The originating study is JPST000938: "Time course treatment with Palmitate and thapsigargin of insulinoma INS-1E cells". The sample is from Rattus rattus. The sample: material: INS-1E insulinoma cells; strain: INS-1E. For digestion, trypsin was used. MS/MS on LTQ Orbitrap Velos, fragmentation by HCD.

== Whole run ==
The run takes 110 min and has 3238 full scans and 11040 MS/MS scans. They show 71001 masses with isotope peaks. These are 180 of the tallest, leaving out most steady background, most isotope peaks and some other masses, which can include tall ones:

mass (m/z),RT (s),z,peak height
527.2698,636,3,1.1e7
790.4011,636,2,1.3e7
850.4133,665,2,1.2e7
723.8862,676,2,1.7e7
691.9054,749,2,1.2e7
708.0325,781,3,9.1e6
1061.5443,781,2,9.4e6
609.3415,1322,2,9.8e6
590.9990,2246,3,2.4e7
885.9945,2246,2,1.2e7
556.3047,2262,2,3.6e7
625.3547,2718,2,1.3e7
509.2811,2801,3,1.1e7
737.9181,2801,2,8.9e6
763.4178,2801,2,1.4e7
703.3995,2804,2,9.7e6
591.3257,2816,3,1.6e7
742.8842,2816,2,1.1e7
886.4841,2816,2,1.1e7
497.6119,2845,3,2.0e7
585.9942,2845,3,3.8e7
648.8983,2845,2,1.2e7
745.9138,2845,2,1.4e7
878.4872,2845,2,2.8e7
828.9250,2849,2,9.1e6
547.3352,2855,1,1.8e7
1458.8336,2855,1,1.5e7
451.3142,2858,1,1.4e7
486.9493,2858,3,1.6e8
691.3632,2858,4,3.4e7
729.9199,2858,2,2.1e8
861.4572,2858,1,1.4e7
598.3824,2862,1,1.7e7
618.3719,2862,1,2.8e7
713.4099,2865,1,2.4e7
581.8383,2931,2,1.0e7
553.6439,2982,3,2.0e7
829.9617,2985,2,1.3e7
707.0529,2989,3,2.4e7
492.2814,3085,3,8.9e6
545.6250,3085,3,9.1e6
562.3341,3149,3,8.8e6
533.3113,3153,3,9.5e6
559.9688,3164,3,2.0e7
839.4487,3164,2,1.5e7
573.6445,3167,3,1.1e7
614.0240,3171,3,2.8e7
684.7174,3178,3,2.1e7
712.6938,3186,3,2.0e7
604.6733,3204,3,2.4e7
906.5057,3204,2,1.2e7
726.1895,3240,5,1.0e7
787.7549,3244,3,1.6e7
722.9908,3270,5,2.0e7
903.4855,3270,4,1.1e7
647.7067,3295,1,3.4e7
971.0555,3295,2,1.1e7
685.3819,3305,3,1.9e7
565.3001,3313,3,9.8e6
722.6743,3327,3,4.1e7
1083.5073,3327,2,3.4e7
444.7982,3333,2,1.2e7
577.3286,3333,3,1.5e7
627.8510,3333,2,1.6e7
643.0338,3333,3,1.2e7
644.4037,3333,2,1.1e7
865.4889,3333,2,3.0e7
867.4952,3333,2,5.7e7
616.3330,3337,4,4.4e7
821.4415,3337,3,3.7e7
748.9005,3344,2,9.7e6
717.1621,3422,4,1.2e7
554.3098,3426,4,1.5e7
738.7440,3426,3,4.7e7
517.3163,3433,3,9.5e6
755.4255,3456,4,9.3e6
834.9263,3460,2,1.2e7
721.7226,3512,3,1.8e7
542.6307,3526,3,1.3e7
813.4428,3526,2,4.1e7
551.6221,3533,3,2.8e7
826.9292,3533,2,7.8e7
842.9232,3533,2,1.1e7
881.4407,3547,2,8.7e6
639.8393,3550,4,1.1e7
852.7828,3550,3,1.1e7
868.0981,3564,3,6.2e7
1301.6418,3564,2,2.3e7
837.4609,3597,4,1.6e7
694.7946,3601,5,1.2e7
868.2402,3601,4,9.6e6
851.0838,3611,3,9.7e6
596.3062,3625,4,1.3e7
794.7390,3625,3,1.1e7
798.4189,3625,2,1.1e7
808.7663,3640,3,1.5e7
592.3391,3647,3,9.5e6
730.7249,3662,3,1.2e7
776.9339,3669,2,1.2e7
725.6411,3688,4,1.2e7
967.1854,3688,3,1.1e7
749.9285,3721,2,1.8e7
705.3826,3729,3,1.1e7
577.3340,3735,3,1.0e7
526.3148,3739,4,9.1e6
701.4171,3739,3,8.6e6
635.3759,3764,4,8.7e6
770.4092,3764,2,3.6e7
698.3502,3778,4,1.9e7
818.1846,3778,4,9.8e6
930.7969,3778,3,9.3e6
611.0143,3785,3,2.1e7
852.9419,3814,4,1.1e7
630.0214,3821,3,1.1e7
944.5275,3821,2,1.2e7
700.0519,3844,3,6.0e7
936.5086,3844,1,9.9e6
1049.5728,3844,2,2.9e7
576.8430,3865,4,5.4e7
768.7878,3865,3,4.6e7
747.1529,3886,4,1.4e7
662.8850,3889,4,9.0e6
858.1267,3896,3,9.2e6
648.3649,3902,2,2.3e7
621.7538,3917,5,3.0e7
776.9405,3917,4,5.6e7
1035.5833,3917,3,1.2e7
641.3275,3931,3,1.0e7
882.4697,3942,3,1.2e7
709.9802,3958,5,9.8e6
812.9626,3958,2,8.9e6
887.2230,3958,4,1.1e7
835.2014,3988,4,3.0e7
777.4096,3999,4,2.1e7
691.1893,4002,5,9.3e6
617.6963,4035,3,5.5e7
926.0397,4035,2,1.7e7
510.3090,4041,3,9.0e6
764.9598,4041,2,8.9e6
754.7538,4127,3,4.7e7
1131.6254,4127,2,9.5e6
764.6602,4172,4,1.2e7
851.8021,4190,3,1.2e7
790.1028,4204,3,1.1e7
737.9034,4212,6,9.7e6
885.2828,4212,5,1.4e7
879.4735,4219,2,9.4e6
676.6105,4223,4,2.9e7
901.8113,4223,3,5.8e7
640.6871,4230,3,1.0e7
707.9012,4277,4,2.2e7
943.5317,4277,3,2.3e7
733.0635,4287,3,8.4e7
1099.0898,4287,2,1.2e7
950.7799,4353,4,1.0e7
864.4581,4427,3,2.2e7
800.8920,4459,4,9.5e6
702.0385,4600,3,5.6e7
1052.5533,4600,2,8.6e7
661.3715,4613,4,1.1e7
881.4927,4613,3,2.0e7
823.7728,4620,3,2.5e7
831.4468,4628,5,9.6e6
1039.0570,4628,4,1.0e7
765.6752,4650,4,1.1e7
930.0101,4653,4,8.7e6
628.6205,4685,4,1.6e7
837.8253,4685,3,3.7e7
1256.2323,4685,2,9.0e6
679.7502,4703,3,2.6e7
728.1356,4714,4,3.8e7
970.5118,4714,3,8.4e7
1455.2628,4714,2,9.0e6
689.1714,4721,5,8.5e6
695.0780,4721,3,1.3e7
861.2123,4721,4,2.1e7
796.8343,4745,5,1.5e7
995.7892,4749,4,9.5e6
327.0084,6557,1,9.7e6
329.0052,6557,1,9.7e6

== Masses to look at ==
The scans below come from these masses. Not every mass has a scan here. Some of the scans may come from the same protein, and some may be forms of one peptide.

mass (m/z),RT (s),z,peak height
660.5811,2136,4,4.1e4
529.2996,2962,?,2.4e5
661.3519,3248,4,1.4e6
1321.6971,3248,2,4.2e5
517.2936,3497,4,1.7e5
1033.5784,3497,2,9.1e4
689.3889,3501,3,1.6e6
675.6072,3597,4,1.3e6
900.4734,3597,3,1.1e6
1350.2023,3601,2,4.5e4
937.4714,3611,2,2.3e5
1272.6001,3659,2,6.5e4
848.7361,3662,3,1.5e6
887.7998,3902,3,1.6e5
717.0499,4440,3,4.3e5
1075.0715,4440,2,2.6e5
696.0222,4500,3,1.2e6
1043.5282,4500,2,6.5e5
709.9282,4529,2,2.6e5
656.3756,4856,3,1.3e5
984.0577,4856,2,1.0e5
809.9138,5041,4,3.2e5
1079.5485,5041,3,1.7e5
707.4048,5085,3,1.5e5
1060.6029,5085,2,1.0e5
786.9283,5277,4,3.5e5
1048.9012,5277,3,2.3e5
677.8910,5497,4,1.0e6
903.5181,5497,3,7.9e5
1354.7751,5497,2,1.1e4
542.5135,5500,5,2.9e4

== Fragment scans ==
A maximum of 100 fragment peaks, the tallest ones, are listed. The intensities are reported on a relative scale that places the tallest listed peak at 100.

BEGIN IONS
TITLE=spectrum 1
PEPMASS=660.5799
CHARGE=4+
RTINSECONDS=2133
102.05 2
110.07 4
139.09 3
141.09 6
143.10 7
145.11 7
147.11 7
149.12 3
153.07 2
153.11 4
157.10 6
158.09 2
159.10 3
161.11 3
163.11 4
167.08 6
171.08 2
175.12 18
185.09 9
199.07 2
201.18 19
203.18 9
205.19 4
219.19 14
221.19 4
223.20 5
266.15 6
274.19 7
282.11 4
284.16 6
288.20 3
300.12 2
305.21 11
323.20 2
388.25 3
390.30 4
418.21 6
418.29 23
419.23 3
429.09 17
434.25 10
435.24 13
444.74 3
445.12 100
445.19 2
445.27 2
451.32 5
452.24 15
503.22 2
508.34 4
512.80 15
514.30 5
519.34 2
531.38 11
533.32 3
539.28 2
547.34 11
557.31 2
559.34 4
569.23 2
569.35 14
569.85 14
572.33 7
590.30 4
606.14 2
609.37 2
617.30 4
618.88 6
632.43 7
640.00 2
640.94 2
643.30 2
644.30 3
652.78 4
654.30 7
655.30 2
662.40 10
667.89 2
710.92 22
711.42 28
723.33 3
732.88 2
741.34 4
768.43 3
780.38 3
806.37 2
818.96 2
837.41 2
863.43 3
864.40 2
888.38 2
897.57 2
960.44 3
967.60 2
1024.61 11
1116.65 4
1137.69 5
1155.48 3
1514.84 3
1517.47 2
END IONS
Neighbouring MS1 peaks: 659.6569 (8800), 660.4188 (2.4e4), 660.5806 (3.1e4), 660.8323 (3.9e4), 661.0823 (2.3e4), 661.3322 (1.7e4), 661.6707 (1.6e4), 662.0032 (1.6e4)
Peaks accounted for: y1-NH3 (158.09) | y1 (175.12) | internal-PSV-H2O (266.15) | internal-DPS-H2O (282.11) | internal-PSV (284.16) | internal-DPS (300.12) | whole tag (305.21) | y6³⁺ (323.20) | b1 (452.24) | y7²⁺ (512.80) | b2 (539.28) | y8²⁺ (569.35) | y8²⁺ iso1 (569.85) | y9²⁺ (618.88) | y10²⁺ (662.40) | y11²⁺ (710.92) | y11²⁺ iso1 (711.42) | b4-H2O (723.33) | b4 (741.34) | y13²⁺ (818.96) | b5 (888.38) | y7 (1024.61) | y8 (1137.69) | b8-CH4SO (1155.48)
Plausible peptides: {"[iTRAQ8plex]-M[Oxidation]SDSM[Oxidation]DTDPSVLGASK[iTRAQ8plex]TTR": "firm, 99%"}

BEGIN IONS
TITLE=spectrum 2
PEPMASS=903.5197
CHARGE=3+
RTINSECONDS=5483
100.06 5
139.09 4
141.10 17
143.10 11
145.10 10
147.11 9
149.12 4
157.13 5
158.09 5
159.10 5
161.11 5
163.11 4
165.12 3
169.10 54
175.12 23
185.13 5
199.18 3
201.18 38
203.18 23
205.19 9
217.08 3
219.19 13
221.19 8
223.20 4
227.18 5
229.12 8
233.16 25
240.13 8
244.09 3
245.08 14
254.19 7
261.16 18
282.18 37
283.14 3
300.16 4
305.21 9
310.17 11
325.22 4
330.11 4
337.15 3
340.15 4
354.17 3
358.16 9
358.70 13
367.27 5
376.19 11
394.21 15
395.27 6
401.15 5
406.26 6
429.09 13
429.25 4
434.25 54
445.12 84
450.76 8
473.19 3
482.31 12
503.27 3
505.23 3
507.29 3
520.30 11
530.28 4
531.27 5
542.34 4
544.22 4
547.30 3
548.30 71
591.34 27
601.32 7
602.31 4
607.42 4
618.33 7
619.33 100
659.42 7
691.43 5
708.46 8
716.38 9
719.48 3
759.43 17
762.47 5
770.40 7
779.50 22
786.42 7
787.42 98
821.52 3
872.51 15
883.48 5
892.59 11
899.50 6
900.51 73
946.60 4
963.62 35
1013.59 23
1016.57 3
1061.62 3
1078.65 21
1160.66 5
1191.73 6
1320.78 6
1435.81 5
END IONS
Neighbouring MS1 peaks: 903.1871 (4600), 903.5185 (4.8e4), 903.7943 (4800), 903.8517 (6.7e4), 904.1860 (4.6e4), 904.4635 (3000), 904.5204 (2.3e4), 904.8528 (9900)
Peaks accounted for: internal-AP-CO (141.10) | internal-AI-CO (157.13) | y1-NH3 (158.09) | internal-AP (169.10) | y1 (175.12) | internal-AI (185.13) | internal-II-CO (199.18) | internal-DE-CO (217.08) | internal-II (227.18) | internal-ID (229.12) | internal-IF-CO (233.16) | internal-APA (240.13) | internal-DE (245.08) | internal-IF (261.16) | internal-PAI (282.18) | internal-NAP (283.14) | internal-IDA (300.16) | whole tag (305.21) | internal-IDE-H2O (340.15) | internal-NAPA (354.17) | internal-IDE (358.16) | internal-FID (376.19) | internal-PAII (395.27) | a1 (406.26) | b1 (434.25) | internal-DEID (473.19) | y6²⁺ (482.31) | internal-FIDE (505.23) | a2 (520.30) | b2-NH3 (531.27) | internal-PAIIF (542.34) | b2 (548.30) | a3 (591.34) | b3-H2O (601.32) | b3-NH3 (602.31) | y2 (607.42) | b3 (619.33) | y3-NH3 (691.43) | y3 (708.46) | b4 (716.38) | a5 (759.43) | y4-NH3 (762.47) | b5-NH3 (770.40) | y4 (779.50) | b5 (787.42) | a6 (872.51) | b6-NH3 (883.48) | y5 (892.59) | b6 (900.51) | y6-NH3 (946.60) | y6 (963.62) | b7 (1013.59) | y7-NH3 (1061.62) | y7 (1078.65) | b8 (1160.66) | y8 (1191.73) | y9 (1320.78) | y10 (1435.81)
Plausible peptides: {"[iTRAQ8plex]-ENAPAIIFIDEIDAIATK[iTRAQ8plex]R": "firm, 99%"}

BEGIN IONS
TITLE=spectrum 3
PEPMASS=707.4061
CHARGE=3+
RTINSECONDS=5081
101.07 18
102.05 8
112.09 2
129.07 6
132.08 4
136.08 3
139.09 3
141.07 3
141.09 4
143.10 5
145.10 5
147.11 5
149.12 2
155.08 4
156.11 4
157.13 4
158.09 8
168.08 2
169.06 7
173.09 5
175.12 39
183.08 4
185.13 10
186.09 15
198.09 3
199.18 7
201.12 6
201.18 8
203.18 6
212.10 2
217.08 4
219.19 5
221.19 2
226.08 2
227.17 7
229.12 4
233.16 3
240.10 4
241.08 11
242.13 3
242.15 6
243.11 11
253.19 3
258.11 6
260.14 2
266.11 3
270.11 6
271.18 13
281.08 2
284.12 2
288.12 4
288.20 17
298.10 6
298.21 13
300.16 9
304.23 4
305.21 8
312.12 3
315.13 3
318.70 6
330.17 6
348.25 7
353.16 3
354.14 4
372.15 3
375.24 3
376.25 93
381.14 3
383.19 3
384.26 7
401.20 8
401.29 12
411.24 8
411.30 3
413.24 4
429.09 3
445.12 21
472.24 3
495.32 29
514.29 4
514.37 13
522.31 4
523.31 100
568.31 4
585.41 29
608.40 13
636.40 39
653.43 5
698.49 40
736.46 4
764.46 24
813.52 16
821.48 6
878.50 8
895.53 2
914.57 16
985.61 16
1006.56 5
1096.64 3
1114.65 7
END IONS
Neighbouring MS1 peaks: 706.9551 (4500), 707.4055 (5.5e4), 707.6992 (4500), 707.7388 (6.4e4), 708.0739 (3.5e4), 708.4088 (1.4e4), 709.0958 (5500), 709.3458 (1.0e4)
Peaks accounted for: Imm-Q (101.07) | Imm-E (102.05) | Imm-R-NH3 (112.09) | internal-AT-H2O (155.08) | internal-IA-CO (157.13) | y1-NH3 (158.09) | internal-AT (173.09) | y1 (175.12) | internal-IA (185.13) | internal-QG (186.09) | internal-LL-CO (199.18) | internal-DI-CO (201.12) | internal-TD (217.08) | internal-LL (227.17) | internal-DI (229.12) | internal-QE-H2O (240.10) | internal-LQ (242.15) | internal-QGG (243.11) | internal-QE (258.11) | internal-ATD-H2O (270.11) | y2-NH3 (271.18) | internal-ATD (288.12) | y2 (288.20) | internal-IAL (298.21) | internal-DIA (300.16) | whole tag (305.21) | internal-GQE (315.13) | internal-TDI (330.17) | a1 (348.25) | internal-GGQE (372.15) | b1 (376.25) | y3-NH3 (384.26) | internal-ATDI (401.20) | y3 (401.29) | internal-IALL (411.30) | internal-DIAL (413.24) | a2 (495.32) | y4 (514.37) | b2 (523.31) | y5 (585.41) | a3 (608.40) | b3 (636.40) | y6 (698.49) | a4 (736.46) | b4 (764.46) | y7 (813.52) | b5 (821.48) | b6 (878.50) | y8 (914.57) | y9 (985.61) | b7 (1006.56) | y10-H2O (1096.64) | y10 (1114.65)
Plausible peptides: {"[iTRAQ8plex]-AFLQGGQEATDIALLLR": "firm, 99%"}

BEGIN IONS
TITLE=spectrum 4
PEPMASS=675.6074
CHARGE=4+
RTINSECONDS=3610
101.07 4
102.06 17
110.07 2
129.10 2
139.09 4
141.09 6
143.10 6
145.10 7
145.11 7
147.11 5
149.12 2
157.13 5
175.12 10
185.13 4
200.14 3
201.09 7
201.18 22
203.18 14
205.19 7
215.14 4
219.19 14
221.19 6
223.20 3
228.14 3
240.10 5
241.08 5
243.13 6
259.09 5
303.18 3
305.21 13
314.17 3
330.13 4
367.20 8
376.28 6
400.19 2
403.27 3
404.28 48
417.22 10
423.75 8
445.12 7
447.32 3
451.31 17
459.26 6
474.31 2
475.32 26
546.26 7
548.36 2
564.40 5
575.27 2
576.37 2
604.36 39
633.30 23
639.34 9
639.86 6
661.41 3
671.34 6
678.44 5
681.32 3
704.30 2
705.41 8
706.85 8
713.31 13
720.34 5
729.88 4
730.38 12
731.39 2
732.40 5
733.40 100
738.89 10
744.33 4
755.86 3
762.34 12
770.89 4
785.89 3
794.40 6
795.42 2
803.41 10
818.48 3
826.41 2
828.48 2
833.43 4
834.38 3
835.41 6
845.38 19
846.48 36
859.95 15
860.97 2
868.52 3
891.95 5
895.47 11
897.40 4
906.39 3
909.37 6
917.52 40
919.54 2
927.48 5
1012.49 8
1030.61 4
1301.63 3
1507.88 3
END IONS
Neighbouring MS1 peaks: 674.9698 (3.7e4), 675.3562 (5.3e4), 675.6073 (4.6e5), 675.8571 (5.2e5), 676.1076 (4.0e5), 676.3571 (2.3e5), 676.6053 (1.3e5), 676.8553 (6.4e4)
Peaks accounted for: Imm-Q (101.07) | Imm-E (102.06) | internal-LA-CO (157.13) | y1 (175.12) | internal-LA (185.13) | internal-AE (201.09) | internal-EL-CO (215.14) | internal-EE-H2O (241.08) | internal-EL (243.13) | internal-EE (259.09) | y2 (303.18) | whole tag (305.21) | internal-ELA (314.17) | internal-AEE (330.13) | a1 (376.28) | y3-NH3 (400.19) | b1 (404.28) | y3 (417.22) | a2 (447.32) | b2 (475.32) | y4 (546.26) | a3 (576.37) | b3 (604.36) | y5 (633.30) | y8-CH4SO²⁺ (639.34) | y8²⁺ (671.34) | a4 (705.41) | y9²⁺ (706.85) | b4 (733.40) | y10-CH4SO²⁺ (738.89) | y6-H2O (744.33) | y6 (762.34) | y10²⁺ (770.89) | y11-CH4SO²⁺ (803.41) | y11-H2O²⁺ (826.41) | b5-H2O (828.48) | y11²⁺ (835.41) | y7-CH4SO (845.38) | b5 (846.48) | y12-CH4SO²⁺ (859.95) | y12²⁺ (891.95) | y13-CH4SO²⁺ (895.47) | y7 (909.37) | b6 (917.52) | y13²⁺ (927.48) | b7 (1030.61)
Plausible peptides: {"[iTRAQ8plex]-VAEELALEQAK[iTRAQ8plex]M[Oxidation]ESENQR": "firm, 99%"}

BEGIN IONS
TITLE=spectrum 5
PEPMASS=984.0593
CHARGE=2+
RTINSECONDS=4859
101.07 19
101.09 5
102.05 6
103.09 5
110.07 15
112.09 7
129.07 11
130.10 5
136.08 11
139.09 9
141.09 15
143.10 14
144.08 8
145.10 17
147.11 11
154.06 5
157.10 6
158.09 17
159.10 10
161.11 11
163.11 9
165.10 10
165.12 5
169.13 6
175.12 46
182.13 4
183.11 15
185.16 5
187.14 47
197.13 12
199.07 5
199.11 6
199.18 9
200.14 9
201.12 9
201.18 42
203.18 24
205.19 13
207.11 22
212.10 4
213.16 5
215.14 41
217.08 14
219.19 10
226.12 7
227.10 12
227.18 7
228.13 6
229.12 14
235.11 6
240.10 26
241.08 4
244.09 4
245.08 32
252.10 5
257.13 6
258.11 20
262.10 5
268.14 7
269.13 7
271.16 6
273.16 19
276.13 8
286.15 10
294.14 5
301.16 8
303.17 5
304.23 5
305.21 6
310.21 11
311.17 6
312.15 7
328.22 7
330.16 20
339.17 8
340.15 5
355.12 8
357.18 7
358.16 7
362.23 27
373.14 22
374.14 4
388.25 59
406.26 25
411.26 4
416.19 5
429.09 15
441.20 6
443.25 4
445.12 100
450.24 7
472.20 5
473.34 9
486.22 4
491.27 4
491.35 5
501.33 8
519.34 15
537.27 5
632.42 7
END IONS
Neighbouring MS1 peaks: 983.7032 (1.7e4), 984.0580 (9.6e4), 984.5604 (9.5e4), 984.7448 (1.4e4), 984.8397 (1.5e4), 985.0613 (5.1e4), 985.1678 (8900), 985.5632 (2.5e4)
Peaks accounted for: Imm-Q (101.07) | Imm-E (102.05) | Imm-R-NH3 (112.09) | y1-NH3 (158.09) | y1 (175.12) | y2-NH3 (286.15) | y2 (303.17) | whole tag (305.21) | b1 (406.26) | y3 (450.24) | a2 (491.35) | b2-H2O (501.33) | b2 (519.34) | y4 (537.27) | b3 (632.42)
Plausible peptides: {"[iTRAQ8plex]-TLLTLDEQVLSFQR": "good, 90%"}

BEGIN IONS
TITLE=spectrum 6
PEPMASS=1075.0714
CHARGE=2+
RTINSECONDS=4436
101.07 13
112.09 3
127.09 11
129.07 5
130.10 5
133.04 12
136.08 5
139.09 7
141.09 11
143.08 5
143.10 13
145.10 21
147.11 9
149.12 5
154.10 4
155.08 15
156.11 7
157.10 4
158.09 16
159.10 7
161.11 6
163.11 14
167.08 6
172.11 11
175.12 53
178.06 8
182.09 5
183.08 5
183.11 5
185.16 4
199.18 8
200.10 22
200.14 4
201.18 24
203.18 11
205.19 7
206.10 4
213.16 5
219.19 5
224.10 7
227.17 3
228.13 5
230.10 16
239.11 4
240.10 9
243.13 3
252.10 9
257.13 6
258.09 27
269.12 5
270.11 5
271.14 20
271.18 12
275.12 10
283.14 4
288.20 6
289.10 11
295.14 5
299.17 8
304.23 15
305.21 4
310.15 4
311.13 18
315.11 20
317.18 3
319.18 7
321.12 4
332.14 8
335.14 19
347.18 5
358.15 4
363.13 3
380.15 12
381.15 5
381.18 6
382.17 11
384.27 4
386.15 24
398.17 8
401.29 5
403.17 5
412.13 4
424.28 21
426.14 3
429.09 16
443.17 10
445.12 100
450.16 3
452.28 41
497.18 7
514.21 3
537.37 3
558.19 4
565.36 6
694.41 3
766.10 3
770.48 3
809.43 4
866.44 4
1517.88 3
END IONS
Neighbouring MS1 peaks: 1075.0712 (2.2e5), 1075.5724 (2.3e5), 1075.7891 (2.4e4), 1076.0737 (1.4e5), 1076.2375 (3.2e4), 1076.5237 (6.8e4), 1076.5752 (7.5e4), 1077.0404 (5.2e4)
Peaks accounted for: Imm-Q (101.07) | Imm-R-NH3 (112.09) | Imm-C(cam) (133.04) | y1-NH3 (158.09) | y1 (175.12) | y2-NH3 (271.18) | y2 (288.20) | whole tag (305.21) | y3-NH3 (384.27) | y3 (401.29) | a1 (424.28) | b1 (452.28) | a2 (537.37) | b2 (565.36) | b3 (694.41) | y7 (770.48) | b4 (809.43) | b5 (866.44)
Plausible peptides: {"[iTRAQ8plex]-FLEDGPC[Carbamidomethyl]QQAAQVLIR": "firm, 99%"}

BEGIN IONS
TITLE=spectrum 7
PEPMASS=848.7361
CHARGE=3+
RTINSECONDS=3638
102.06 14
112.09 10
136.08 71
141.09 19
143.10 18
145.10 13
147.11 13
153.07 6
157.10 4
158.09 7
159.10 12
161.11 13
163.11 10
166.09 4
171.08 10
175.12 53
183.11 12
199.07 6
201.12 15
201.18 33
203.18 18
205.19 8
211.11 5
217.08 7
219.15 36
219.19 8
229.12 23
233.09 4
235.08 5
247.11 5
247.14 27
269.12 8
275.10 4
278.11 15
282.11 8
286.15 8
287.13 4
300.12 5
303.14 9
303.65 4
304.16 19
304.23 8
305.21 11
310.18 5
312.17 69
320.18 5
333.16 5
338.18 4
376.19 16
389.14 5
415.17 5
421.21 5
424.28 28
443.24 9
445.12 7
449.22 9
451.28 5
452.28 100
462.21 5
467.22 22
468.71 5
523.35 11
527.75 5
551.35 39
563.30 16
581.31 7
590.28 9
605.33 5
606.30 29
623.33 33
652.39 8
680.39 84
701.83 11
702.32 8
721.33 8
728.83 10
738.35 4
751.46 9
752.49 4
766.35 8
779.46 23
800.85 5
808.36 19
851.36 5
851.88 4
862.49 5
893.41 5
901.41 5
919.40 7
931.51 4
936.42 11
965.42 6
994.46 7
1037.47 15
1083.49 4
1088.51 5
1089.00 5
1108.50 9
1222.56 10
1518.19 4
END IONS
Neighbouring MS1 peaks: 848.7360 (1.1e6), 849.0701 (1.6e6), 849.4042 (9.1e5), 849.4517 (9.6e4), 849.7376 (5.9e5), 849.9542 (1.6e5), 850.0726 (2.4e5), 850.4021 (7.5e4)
Peaks accounted for: Imm-E (102.06) | Imm-R-NH3 (112.09) | Imm-Y (136.08) | y1-NH3 (158.09) | y1 (175.12) | internal-SE-H2O (199.07) | internal-VE-CO (201.12) | internal-VE-H2O (211.11) | internal-SE (217.08) | internal-VE (229.12) | internal-M[Oxidation]S (235.08) | internal-VM[Oxidation] (247.11) | internal-YN (278.11) | y2-H2O (286.15) | y2-NH3 (287.13) | y4-NH3²⁺ (303.65) | y2 (304.16) | whole tag (305.21) | y4²⁺ (312.17) | internal-YR (320.18) | a1 (424.28) | y3-NH3 (443.24) | internal-YRE (449.22) | b1 (452.28) | y7-NH3²⁺ (468.71) | a2 (523.35) | y8²⁺ (527.75) | b2 (551.35) | y4-H2O (605.33) | y4-NH3 (606.30) | y4 (623.33) | a3 (652.39) | b3 (680.39) | y11²⁺ (701.83) | y11²⁺ iso1 (702.32) | y5-NH3 (721.33) | y5 (738.35) | a4 (751.46) | y12²⁺ (766.35) | b4 (779.46) | y13-H2O²⁺ (800.85) | y6-NH3 (808.36) | b5-CH4SO (862.49) | y7-NH3 (936.42) | y8-NH3 (1037.47) | y9-NH3 (1108.50) | y10-NH3 (1222.56)
Plausible peptides: {"[iTRAQ8plex]-FVEVM[Oxidation]SEYNATQSDYRER": "firm, 99%"}

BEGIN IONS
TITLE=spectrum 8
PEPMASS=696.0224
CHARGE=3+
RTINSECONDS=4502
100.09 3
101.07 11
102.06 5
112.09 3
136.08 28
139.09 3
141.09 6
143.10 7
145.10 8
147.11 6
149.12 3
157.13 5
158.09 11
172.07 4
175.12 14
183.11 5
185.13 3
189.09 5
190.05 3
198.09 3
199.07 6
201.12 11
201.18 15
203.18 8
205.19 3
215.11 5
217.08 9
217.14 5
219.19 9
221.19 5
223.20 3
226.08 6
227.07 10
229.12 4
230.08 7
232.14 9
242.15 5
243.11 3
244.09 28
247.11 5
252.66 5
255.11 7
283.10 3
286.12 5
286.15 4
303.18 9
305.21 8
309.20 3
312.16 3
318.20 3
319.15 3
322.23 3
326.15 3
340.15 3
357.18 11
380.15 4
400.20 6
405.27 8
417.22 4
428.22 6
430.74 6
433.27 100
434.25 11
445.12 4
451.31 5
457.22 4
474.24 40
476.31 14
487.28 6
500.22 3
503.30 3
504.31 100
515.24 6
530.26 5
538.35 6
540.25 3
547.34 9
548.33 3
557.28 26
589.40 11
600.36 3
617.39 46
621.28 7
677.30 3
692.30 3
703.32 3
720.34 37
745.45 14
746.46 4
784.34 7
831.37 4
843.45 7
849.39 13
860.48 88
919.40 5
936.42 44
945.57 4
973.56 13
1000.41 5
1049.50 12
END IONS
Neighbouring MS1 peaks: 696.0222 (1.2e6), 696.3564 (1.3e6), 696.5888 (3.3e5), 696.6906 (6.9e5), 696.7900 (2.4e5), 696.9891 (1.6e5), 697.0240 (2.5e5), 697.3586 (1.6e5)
Peaks accounted for: Imm-Q (101.07) | Imm-E (102.06) | Imm-R-NH3 (112.09) | Imm-Y (136.08) | internal-AL-CO (157.13) | y1-NH3 (158.09) | internal-GN (172.07) | y1 (175.12) | internal-LS-H2O (183.11) | internal-AL (185.13) | internal-SE-CO (189.09) | internal-SE-H2O (199.07) | internal-LS (201.12) | y2-NH3 (215.11) | internal-SE (217.08) | internal-DL (229.12) | y2 (232.14) | internal-LQ (242.15) | internal-GNA (243.11) | internal-QD (244.09) | y3-NH3 (286.15) | y3 (303.18) | whole tag (305.21) | internal-LQD (357.18) | internal-SEY (380.15) | y4-NH3 (400.20) | a1 (405.27) | y4 (417.22) | internal-ALQD (428.22) | b1 (433.27) | y5-NH3 (457.22) | y5 (474.24) | a2 (476.31) | b2-NH3 (487.28) | b2 (504.31) | y6-CH4SO (557.28) | a3 (589.40) | b3-NH3 (600.36) | b3 (617.39) | y6 (621.28) | y7-CH4SO (720.34) | b4 (745.45) | b4 iso1 (746.46) | y7 (784.34) | b5-NH3 (843.45) | y8-CH4SO (849.39) | b5 (860.48) | y9-CH4SO (936.42) | a6 (945.57) | b6 (973.56) | y9 (1000.41) | y10-CH4SO (1049.50)
Plausible peptides: {"[iTRAQ8plex]-QALQDLLSEYM[Oxidation]GNAGR": "firm, 99%"}

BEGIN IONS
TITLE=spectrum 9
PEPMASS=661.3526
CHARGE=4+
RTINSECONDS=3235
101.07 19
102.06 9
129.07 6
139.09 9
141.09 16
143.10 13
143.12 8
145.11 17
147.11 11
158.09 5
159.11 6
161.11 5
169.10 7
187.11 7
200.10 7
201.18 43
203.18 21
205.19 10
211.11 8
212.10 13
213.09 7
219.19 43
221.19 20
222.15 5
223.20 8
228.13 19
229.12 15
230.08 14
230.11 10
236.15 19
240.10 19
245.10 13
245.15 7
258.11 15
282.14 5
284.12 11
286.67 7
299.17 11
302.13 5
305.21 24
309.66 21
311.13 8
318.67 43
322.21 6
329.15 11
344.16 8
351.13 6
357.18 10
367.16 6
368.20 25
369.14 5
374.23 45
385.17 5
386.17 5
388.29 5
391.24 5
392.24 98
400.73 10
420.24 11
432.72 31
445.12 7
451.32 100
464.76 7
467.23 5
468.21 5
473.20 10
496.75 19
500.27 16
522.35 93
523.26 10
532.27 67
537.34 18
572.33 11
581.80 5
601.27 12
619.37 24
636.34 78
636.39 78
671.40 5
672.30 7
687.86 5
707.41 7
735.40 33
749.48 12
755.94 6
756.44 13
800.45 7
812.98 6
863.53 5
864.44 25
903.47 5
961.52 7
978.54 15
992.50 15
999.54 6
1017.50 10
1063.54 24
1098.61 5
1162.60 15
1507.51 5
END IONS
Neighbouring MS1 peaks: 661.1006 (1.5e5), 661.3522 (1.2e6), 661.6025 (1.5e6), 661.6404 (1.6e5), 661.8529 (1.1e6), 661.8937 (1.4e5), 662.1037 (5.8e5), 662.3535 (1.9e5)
Peaks accounted for: Imm-Q (101.07) | Imm-E (102.06) | internal-SVD-H2O (284.12) | internal-QAV (299.17) | internal-SVD (302.13) | whole tag (305.21) | internal-EQA-H2O (311.13) | internal-EQA (329.15) | internal-PM[Oxidation]V (344.16) | internal-VEQ (357.18) | b1 (392.24) | y1 (451.32) | internal-PM[Oxidation]VE (473.20) | y2 (522.35) | b3-CH4SO (572.33) | internal-PM[Oxidation]VEQ (601.27) | y3-NH3 (619.37) | b3 (636.34) | y3 (636.39) | b4-CH4SO (671.40) | internal-PM[Oxidation]VEQA (672.30) | a4 (707.41) | b4 (735.40) | y4 (749.48) | b5-CH4SO (800.45) | y5 (863.53) | b5 (864.44) | y6-NH3 (961.52) | y6 (978.54) | b6 (992.50) | b7-CH4SO (999.54) | b7 (1063.54) | b8-CH4SO (1098.61) | b8 (1162.60)
Plausible peptides: {"[iTRAQ8plex]-SPM[Oxidation]VEQAVQTSSVDNLNAK[iTRAQ8plex]": "firm, 99%"}

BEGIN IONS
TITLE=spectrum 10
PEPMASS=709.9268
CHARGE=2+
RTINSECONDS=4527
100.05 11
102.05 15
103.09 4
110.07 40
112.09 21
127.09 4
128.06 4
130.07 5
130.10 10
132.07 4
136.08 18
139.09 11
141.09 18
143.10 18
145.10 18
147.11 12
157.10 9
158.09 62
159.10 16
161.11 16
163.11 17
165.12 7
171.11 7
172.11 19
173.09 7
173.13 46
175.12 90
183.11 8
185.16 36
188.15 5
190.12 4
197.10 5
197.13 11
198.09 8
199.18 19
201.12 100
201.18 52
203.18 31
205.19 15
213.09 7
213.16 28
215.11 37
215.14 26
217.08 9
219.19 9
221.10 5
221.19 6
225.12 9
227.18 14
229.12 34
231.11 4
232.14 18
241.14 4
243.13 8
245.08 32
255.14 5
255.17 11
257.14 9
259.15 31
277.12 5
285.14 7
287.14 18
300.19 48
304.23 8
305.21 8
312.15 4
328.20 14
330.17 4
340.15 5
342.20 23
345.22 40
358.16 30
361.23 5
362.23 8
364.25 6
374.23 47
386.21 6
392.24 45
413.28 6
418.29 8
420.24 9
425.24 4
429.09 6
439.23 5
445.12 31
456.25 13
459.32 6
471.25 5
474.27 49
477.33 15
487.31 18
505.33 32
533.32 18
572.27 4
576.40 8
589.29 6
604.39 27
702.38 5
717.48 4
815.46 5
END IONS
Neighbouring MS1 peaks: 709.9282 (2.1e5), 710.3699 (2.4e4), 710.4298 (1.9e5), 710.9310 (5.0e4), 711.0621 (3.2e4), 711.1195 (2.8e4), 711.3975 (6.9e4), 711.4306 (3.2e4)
Peaks accounted for: Imm-E (102.05) | Imm-R-NH3 (112.09) | y1-NH3 (158.09) | y1 (175.12) | y2-NH3 (215.11) | y2 (232.14) | whole tag (305.21) | y3-NH3 (328.20) | internal-LDE-H2O (340.15) | internal-ILD (342.20) | y3 (345.22) | internal-LDE (358.16) | a1 (364.25) | b1 (392.24) | y4-H2O (456.25) | internal-ILDE (471.25) | y4 (474.27) | a2 (477.33) | b2-H2O (487.31) | b2 (505.33) | y5-NH3 (572.27) | a3 (576.40) | y5 (589.29) | b3 (604.39) | y6 (702.38) | b4 (717.48) | y7 (815.46)
Plausible peptides: {"[iTRAQ8plex]-SLVILDELGR": "firm, 99%"}

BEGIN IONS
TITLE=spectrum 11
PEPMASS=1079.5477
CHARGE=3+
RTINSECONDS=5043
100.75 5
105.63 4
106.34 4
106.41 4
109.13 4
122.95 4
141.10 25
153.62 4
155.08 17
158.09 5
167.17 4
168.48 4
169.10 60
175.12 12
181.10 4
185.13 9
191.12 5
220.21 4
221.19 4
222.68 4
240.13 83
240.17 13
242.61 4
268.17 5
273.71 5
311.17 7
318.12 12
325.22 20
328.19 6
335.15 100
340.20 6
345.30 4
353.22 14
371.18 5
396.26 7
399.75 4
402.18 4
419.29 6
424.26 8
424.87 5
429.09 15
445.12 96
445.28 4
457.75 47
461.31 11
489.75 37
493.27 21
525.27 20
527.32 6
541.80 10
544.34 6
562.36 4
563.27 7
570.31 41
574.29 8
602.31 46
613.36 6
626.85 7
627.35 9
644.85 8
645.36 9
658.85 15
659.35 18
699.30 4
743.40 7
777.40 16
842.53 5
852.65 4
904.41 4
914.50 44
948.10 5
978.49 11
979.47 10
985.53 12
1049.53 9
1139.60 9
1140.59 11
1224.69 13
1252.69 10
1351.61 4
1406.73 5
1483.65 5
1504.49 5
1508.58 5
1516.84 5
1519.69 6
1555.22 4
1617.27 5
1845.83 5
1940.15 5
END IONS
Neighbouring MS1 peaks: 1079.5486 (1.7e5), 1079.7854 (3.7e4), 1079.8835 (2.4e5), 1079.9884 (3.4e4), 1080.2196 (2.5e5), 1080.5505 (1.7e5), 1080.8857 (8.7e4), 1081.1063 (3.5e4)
Peaks accounted for: y1-NH3 (158.09) | y1 (175.12) | internal-PAA (240.13) | internal-PGI (268.17) | y2-NH3 (318.12) | y2 (335.15) | internal-IPAA (353.22) | internal-PAALA (424.26) | b1 (461.31) | b6²⁺ (489.75) | b7²⁺ (525.27) | b2-CH4SO (544.34) | y4 (563.27) | b9²⁺ (602.31) | b10²⁺ (658.85) | b10²⁺ iso1 (659.35) | y6 (777.40) | b6-CH4SO (914.50) | b6 (978.49) | y8 (979.47) | b7-CH4SO (985.53) | b7 (1049.53) | b9-CH4SO (1139.60) | b9-CH4SO iso1 (1140.59) | b10-CH4SO (1252.69)
Plausible peptides: {"[iTRAQ8plex]-RM[Oxidation]PGTDAPGIPAALAFGSQVSDTLLDC[Carbamidomethyl]R": "good, 90%"}

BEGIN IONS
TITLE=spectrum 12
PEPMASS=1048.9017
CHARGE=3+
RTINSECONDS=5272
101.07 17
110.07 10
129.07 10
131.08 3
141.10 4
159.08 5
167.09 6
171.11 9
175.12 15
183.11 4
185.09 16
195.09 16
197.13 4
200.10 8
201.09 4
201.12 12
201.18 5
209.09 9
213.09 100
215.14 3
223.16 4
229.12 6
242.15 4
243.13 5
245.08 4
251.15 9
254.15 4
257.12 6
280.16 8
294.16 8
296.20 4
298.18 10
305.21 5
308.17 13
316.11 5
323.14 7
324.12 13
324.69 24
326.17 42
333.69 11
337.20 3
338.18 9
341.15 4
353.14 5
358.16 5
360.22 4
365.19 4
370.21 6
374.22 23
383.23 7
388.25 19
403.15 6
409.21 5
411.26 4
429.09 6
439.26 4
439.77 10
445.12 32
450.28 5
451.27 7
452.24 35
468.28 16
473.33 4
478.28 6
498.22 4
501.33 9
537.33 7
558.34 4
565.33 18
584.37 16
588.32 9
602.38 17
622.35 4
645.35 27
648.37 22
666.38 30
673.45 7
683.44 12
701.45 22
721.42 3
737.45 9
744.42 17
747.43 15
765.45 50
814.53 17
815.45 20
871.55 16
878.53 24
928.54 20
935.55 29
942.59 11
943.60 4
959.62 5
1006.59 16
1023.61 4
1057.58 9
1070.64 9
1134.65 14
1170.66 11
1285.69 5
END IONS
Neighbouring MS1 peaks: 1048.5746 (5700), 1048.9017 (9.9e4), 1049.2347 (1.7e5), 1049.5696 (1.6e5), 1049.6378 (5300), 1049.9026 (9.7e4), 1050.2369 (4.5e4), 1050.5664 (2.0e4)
Peaks accounted for: Imm-Q (101.07) | Imm-H (110.07) | y1 (175.12) | internal-LGA (242.15) | internal-GAQ (257.12) | internal-VGH (294.16) | whole tag (305.21) | internal-GHL (308.17) | internal-AED (316.11) | internal-PDL (326.17) | y2 (338.18) | internal-QPD (341.15) | internal-EDL (358.16) | internal-AVGH (365.19) | internal-LGAQ (370.21) | internal-SAED (403.15) | internal-PDLL (439.26) | y3 (451.27) | b1 (452.24) | b2-CH4SO (501.33) | a2 (537.33) | b2 (565.33) | y4 (588.32) | b3-CH4SO (602.38) | y5 (645.35) | b3-H2O (648.37) | b3 (666.38) | b4-CH4SO (701.45) | a4 (737.45) | y6 (744.42) | b4-H2O (747.43) | b4 (765.45) | b5-CH4SO (814.53) | y7 (815.45) | b6-CH4SO (871.55) | b5 (878.53) | y8 (928.54) | b6 (935.55) | b7-CH4SO (942.59) | b7-CH4SO iso1 (943.60) | b7 (1006.59) | y9 (1057.58) | b8-CH4SO (1070.64) | b8 (1134.65) | y10 (1170.66) | y11 (1285.69)
Plausible peptides: {"[iTRAQ8plex]-M[Oxidation]LTVLGAQPDLLSAEDLELAVGHLYR": "firm, 99%"}

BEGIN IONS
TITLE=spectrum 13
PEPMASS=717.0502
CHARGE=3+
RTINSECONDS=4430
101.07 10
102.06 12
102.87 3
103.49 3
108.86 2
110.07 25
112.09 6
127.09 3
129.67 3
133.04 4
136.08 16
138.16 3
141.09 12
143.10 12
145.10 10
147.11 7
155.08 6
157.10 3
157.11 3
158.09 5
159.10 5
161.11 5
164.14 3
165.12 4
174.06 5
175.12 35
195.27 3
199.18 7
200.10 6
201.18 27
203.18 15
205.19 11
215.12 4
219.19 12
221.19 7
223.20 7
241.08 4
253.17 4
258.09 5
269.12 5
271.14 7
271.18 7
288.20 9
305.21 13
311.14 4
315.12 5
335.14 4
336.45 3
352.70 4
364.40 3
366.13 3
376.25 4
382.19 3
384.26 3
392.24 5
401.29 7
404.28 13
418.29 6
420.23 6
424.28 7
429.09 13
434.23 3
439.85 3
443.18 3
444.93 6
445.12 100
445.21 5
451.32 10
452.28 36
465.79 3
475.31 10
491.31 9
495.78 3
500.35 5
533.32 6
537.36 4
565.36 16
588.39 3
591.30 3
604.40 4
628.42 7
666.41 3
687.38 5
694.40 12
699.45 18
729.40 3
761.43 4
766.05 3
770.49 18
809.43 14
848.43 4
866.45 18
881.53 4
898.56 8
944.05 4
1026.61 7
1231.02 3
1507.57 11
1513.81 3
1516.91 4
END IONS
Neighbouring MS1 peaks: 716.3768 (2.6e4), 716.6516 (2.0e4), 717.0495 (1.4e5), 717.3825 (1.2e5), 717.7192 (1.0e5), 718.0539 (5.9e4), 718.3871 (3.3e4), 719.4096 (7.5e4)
The same neutral mass as scan 6, in a different charge state and at about the same time. Shared peaks include scan 6's b2, b3, b4, b5, y1, y2, y3 and y7.
Peaks accounted for: Imm-Q (101.07) | Imm-E (102.06) | Imm-R-NH3 (112.09) | Imm-C(cam) (133.04) | y1-H2O (157.11) | y1-NH3 (158.09) | y1 (175.12) | internal-QAA (271.14) | y2-NH3 (271.18) | y2 (288.20) | whole tag (305.21) | internal-GPC[Carbamidomethyl] (315.12) | y3-NH3 (384.26) | y3 (401.29) | a1 (424.28) | b1 (452.28) | y4 (500.35) | a2 (537.36) | b2 (565.36) | y5 (628.42) | a3 (666.41) | b3 (694.40) | y6 (699.45) | y7 (770.49) | b4 (809.43) | b5-H2O (848.43) | b5 (866.45) | y8-NH3 (881.53) | y8 (898.56) | y9 (1026.61)
Plausible peptides: {"[iTRAQ8plex]-FLEDGPC[Carbamidomethyl]QQAAQVLIR": "firm, 99%"}

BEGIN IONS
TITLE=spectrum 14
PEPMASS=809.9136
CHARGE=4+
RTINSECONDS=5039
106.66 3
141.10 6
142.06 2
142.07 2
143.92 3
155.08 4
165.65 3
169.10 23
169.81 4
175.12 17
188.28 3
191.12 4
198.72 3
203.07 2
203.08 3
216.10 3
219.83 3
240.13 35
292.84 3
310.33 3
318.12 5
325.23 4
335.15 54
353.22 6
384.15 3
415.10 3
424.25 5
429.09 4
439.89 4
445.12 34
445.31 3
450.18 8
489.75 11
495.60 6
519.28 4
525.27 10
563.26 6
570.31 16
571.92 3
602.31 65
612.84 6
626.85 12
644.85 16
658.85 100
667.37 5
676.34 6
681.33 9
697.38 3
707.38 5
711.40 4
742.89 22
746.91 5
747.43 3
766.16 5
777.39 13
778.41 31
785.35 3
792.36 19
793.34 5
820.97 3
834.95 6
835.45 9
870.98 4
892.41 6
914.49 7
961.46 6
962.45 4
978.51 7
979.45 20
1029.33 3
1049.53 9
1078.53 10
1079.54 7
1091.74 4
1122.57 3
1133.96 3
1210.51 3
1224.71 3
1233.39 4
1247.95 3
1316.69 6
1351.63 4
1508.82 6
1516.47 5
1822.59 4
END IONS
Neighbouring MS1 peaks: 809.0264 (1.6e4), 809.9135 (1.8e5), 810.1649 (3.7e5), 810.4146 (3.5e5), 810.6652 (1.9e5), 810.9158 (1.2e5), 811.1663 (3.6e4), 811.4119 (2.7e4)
Same neutral mass as scan 11, in a different charge state and at about the same time. Shared peaks include scan 11's b7²⁺, b9²⁺, b10²⁺, y1, y2, y4, y6 and y8.
Peaks accounted for: internal-AP-CO (141.10) | internal-PG (155.08) | internal-AP (169.10) | y1 (175.12) | internal-SD (203.07) | internal-SQ (216.10) | internal-PAA (240.13) | y2-NH3 (318.12) | y2 (335.15) | internal-IPAA (353.22) | internal-PAALA (424.25) | y3 (450.18) | b6²⁺ (489.75) | b7²⁺ (525.27) | y4 (563.26) | b9²⁺ (602.31) | b10²⁺ (658.85) | y5 (676.34) | b11²⁺ (707.38) | b12²⁺ (742.89) | y6 (777.39) | b13²⁺ (778.41) | b14²⁺ (834.95) | b14²⁺ iso1 (835.45) | y7 (892.41) | b6-CH4SO (914.49) | b6-NH3 (961.46) | b6-NH3 iso1 (962.45) | b6 (978.51) | y8 (979.45) | b7 (1049.53) | y9 (1078.53) | p³⁺ (1079.54) | b10 (1316.69)
Plausible peptides: {"[iTRAQ8plex]-RM[Oxidation]PGTDAPGIPAALAFGSQVSDTLLDC[Carbamidomethyl]R": "firm, 99%"}

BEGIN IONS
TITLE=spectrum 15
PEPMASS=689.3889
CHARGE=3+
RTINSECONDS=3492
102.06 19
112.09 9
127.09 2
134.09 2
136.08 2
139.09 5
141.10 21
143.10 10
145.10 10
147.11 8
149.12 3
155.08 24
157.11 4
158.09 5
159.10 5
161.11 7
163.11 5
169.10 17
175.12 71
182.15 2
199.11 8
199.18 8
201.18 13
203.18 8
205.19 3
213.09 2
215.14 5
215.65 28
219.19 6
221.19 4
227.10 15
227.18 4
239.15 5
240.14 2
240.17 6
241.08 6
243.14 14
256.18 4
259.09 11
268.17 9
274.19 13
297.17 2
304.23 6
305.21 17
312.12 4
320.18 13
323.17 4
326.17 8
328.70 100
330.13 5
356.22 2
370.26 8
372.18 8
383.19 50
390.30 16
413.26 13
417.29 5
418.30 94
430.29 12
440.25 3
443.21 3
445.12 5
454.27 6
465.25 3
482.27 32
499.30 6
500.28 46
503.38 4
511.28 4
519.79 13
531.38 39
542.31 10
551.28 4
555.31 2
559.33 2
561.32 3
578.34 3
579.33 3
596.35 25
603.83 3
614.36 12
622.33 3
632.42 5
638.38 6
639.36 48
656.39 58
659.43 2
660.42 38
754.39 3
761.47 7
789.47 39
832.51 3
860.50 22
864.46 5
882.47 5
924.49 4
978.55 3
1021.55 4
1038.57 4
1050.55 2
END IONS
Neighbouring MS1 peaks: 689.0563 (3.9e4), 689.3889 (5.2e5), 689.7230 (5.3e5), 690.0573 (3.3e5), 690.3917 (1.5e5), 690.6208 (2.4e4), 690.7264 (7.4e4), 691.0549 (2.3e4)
Peaks accounted for: Imm-E (102.06) | Imm-R-NH3 (112.09) | internal-PG-CO (127.09) | internal-AP-CO (141.10) | internal-PG (155.08) | y1-H2O (157.11) | y1-NH3 (158.09) | internal-AP (169.10) | y1 (175.12) | internal-PE-CO (199.11) | internal-DP (213.09) | internal-IE-CO (215.14) | y3²⁺ (215.65) | internal-PE (227.10) | internal-APA (240.14) | internal-EE-H2O (241.08) | internal-IE (243.14) | internal-VR (256.18) | internal-EE (259.09) | internal-PGI (268.17) | whole tag (305.21) | internal-EEA-H2O (312.12) | y5-NH3²⁺ (320.18) | internal-PAPG (323.17) | internal-IDP (326.17) | y5²⁺ (328.70) | internal-EEA (330.13) | internal-IEE (372.18) | internal-PGID (383.19) | a1 (390.30) | y3-NH3 (413.26) | b1 (418.30) | y3 (430.29) | internal-IEEA (443.21) | internal-PEVR (482.27) | a2 (503.38) | y9-NH3²⁺ (511.28) | y9²⁺ (519.79) | b2 (531.38) | y4-NH3 (542.31) | internal-PAPGID (551.28) | y10²⁺ (555.31) | y4 (559.33) | y11²⁺ (603.83) | a3 (632.42) | y5-H2O (638.38) | y12²⁺ (639.36) | y5 (656.39) | b3 (660.42) | y6-NH3 (754.39) | a4 (761.47) | b4 (789.47) | a5 (832.51) | b5 (860.50) | y8-NH3 (924.49) | y9-NH3 (1021.55) | y9 (1038.57)
Plausible peptides: {"[iTRAQ8plex]-IIEEAPAPGIDPEVRR": "firm, 99%"}

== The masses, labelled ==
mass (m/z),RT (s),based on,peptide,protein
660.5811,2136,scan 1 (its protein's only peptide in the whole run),[iTRAQ8plex]-M[Oxidation]SDSM[Oxidation]DTDPSVLGASK[iTRAQ8plex]TTR,Rab3b (rests on one peptide)
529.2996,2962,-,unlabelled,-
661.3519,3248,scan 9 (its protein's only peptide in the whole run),[iTRAQ8plex]-SPM[Oxidation]VEQAVQTSSVDNLNAK[iTRAQ8plex],Lsm14b (rests on one peptide)
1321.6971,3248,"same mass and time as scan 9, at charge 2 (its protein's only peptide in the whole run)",[iTRAQ8plex]-SPM[Oxidation]VEQAVQTSSVDNLNAK[iTRAQ8plex],Lsm14b (rests on one peptide)
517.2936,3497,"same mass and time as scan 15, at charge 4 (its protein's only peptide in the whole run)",[iTRAQ8plex]-IIEEAPAPGIDPEVRR,Mccc1 (rests on one peptide)
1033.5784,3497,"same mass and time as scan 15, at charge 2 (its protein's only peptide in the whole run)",[iTRAQ8plex]-IIEEAPAPGIDPEVRR,Mccc1 (rests on one peptide)
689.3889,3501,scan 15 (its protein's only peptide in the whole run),[iTRAQ8plex]-IIEEAPAPGIDPEVRR,Mccc1 (rests on one peptide)
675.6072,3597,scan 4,[iTRAQ8plex]-VAEELALEQAK[iTRAQ8plex]M[Oxidation]ESENQR,Chchd3
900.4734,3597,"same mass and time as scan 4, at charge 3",[iTRAQ8plex]-VAEELALEQAK[iTRAQ8plex]M[Oxidation]ESENQR,Chchd3
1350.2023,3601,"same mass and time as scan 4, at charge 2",[iTRAQ8plex]-VAEELALEQAK[iTRAQ8plex]M[Oxidation]ESENQR,Chchd3
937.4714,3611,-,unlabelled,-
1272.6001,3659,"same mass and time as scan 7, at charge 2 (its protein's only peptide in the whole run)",[iTRAQ8plex]-FVEVM[Oxidation]SEYNATQSDYRER,Stx1a (rests on one peptide)
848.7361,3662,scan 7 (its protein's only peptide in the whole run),[iTRAQ8plex]-FVEVM[Oxidation]SEYNATQSDYRER,Stx1a (rests on one peptide)
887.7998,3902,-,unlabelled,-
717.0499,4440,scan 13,[iTRAQ8plex]-FLEDGPC[Carbamidomethyl]QQAAQVLIR,Phip
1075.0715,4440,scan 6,[iTRAQ8plex]-FLEDGPC[Carbamidomethyl]QQAAQVLIR,Phip
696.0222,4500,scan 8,[iTRAQ8plex]-QALQDLLSEYM[Oxidation]GNAGR,Ctnna1
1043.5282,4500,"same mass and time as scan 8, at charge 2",[iTRAQ8plex]-QALQDLLSEYM[Oxidation]GNAGR,Ctnna1
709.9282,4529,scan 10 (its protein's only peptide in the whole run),[iTRAQ8plex]-SLVILDELGR,Msh3 (rests on one peptide)
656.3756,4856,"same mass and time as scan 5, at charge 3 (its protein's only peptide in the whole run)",[iTRAQ8plex]-TLLTLDEQVLSFQR,Sipa1 (rests on one peptide)
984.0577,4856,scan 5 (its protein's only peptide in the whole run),[iTRAQ8plex]-TLLTLDEQVLSFQR,Sipa1 (rests on one peptide)
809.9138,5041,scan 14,[iTRAQ8plex]-RM[Oxidation]PGTDAPGIPAALAFGSQVSDTLLDC[Carbamidomethyl]R,Dctn1
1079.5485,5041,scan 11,[iTRAQ8plex]-RM[Oxidation]PGTDAPGIPAALAFGSQVSDTLLDC[Carbamidomethyl]R,Dctn1
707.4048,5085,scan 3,[iTRAQ8plex]-AFLQGGQEATDIALLLR,Dctn1
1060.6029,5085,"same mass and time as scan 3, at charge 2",[iTRAQ8plex]-AFLQGGQEATDIALLLR,Dctn1
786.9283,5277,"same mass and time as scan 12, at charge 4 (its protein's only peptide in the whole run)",[iTRAQ8plex]-M[Oxidation]LTVLGAQPDLLSAEDLELAVGHLYR,Mms19 (rests on one peptide)
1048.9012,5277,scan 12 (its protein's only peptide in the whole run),[iTRAQ8plex]-M[Oxidation]LTVLGAQPDLLSAEDLELAVGHLYR,Mms19 (rests on one peptide)
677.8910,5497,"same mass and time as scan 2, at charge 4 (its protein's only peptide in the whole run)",[iTRAQ8plex]-ENAPAIIFIDEIDAIATK[iTRAQ8plex]R,Psmc4 (rests on one peptide)
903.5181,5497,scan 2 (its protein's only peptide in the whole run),[iTRAQ8plex]-ENAPAIIFIDEIDAIATK[iTRAQ8plex]R,Psmc4 (rests on one peptide)
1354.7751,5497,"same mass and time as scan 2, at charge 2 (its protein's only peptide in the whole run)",[iTRAQ8plex]-ENAPAIIFIDEIDAIATK[iTRAQ8plex]R,Psmc4 (rests on one peptide)
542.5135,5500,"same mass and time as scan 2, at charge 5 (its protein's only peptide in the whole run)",[iTRAQ8plex]-ENAPAIIFIDEIDAIATK[iTRAQ8plex]R,Psmc4 (rests on one peptide)

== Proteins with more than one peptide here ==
- Scans 3, 11 and 14: 2 peptides of Dynactin subunit 1 (Dctn1, P28023, Rattus norvegicus). These scans cover residues 768-784 and 803-830 of its 1280 residues.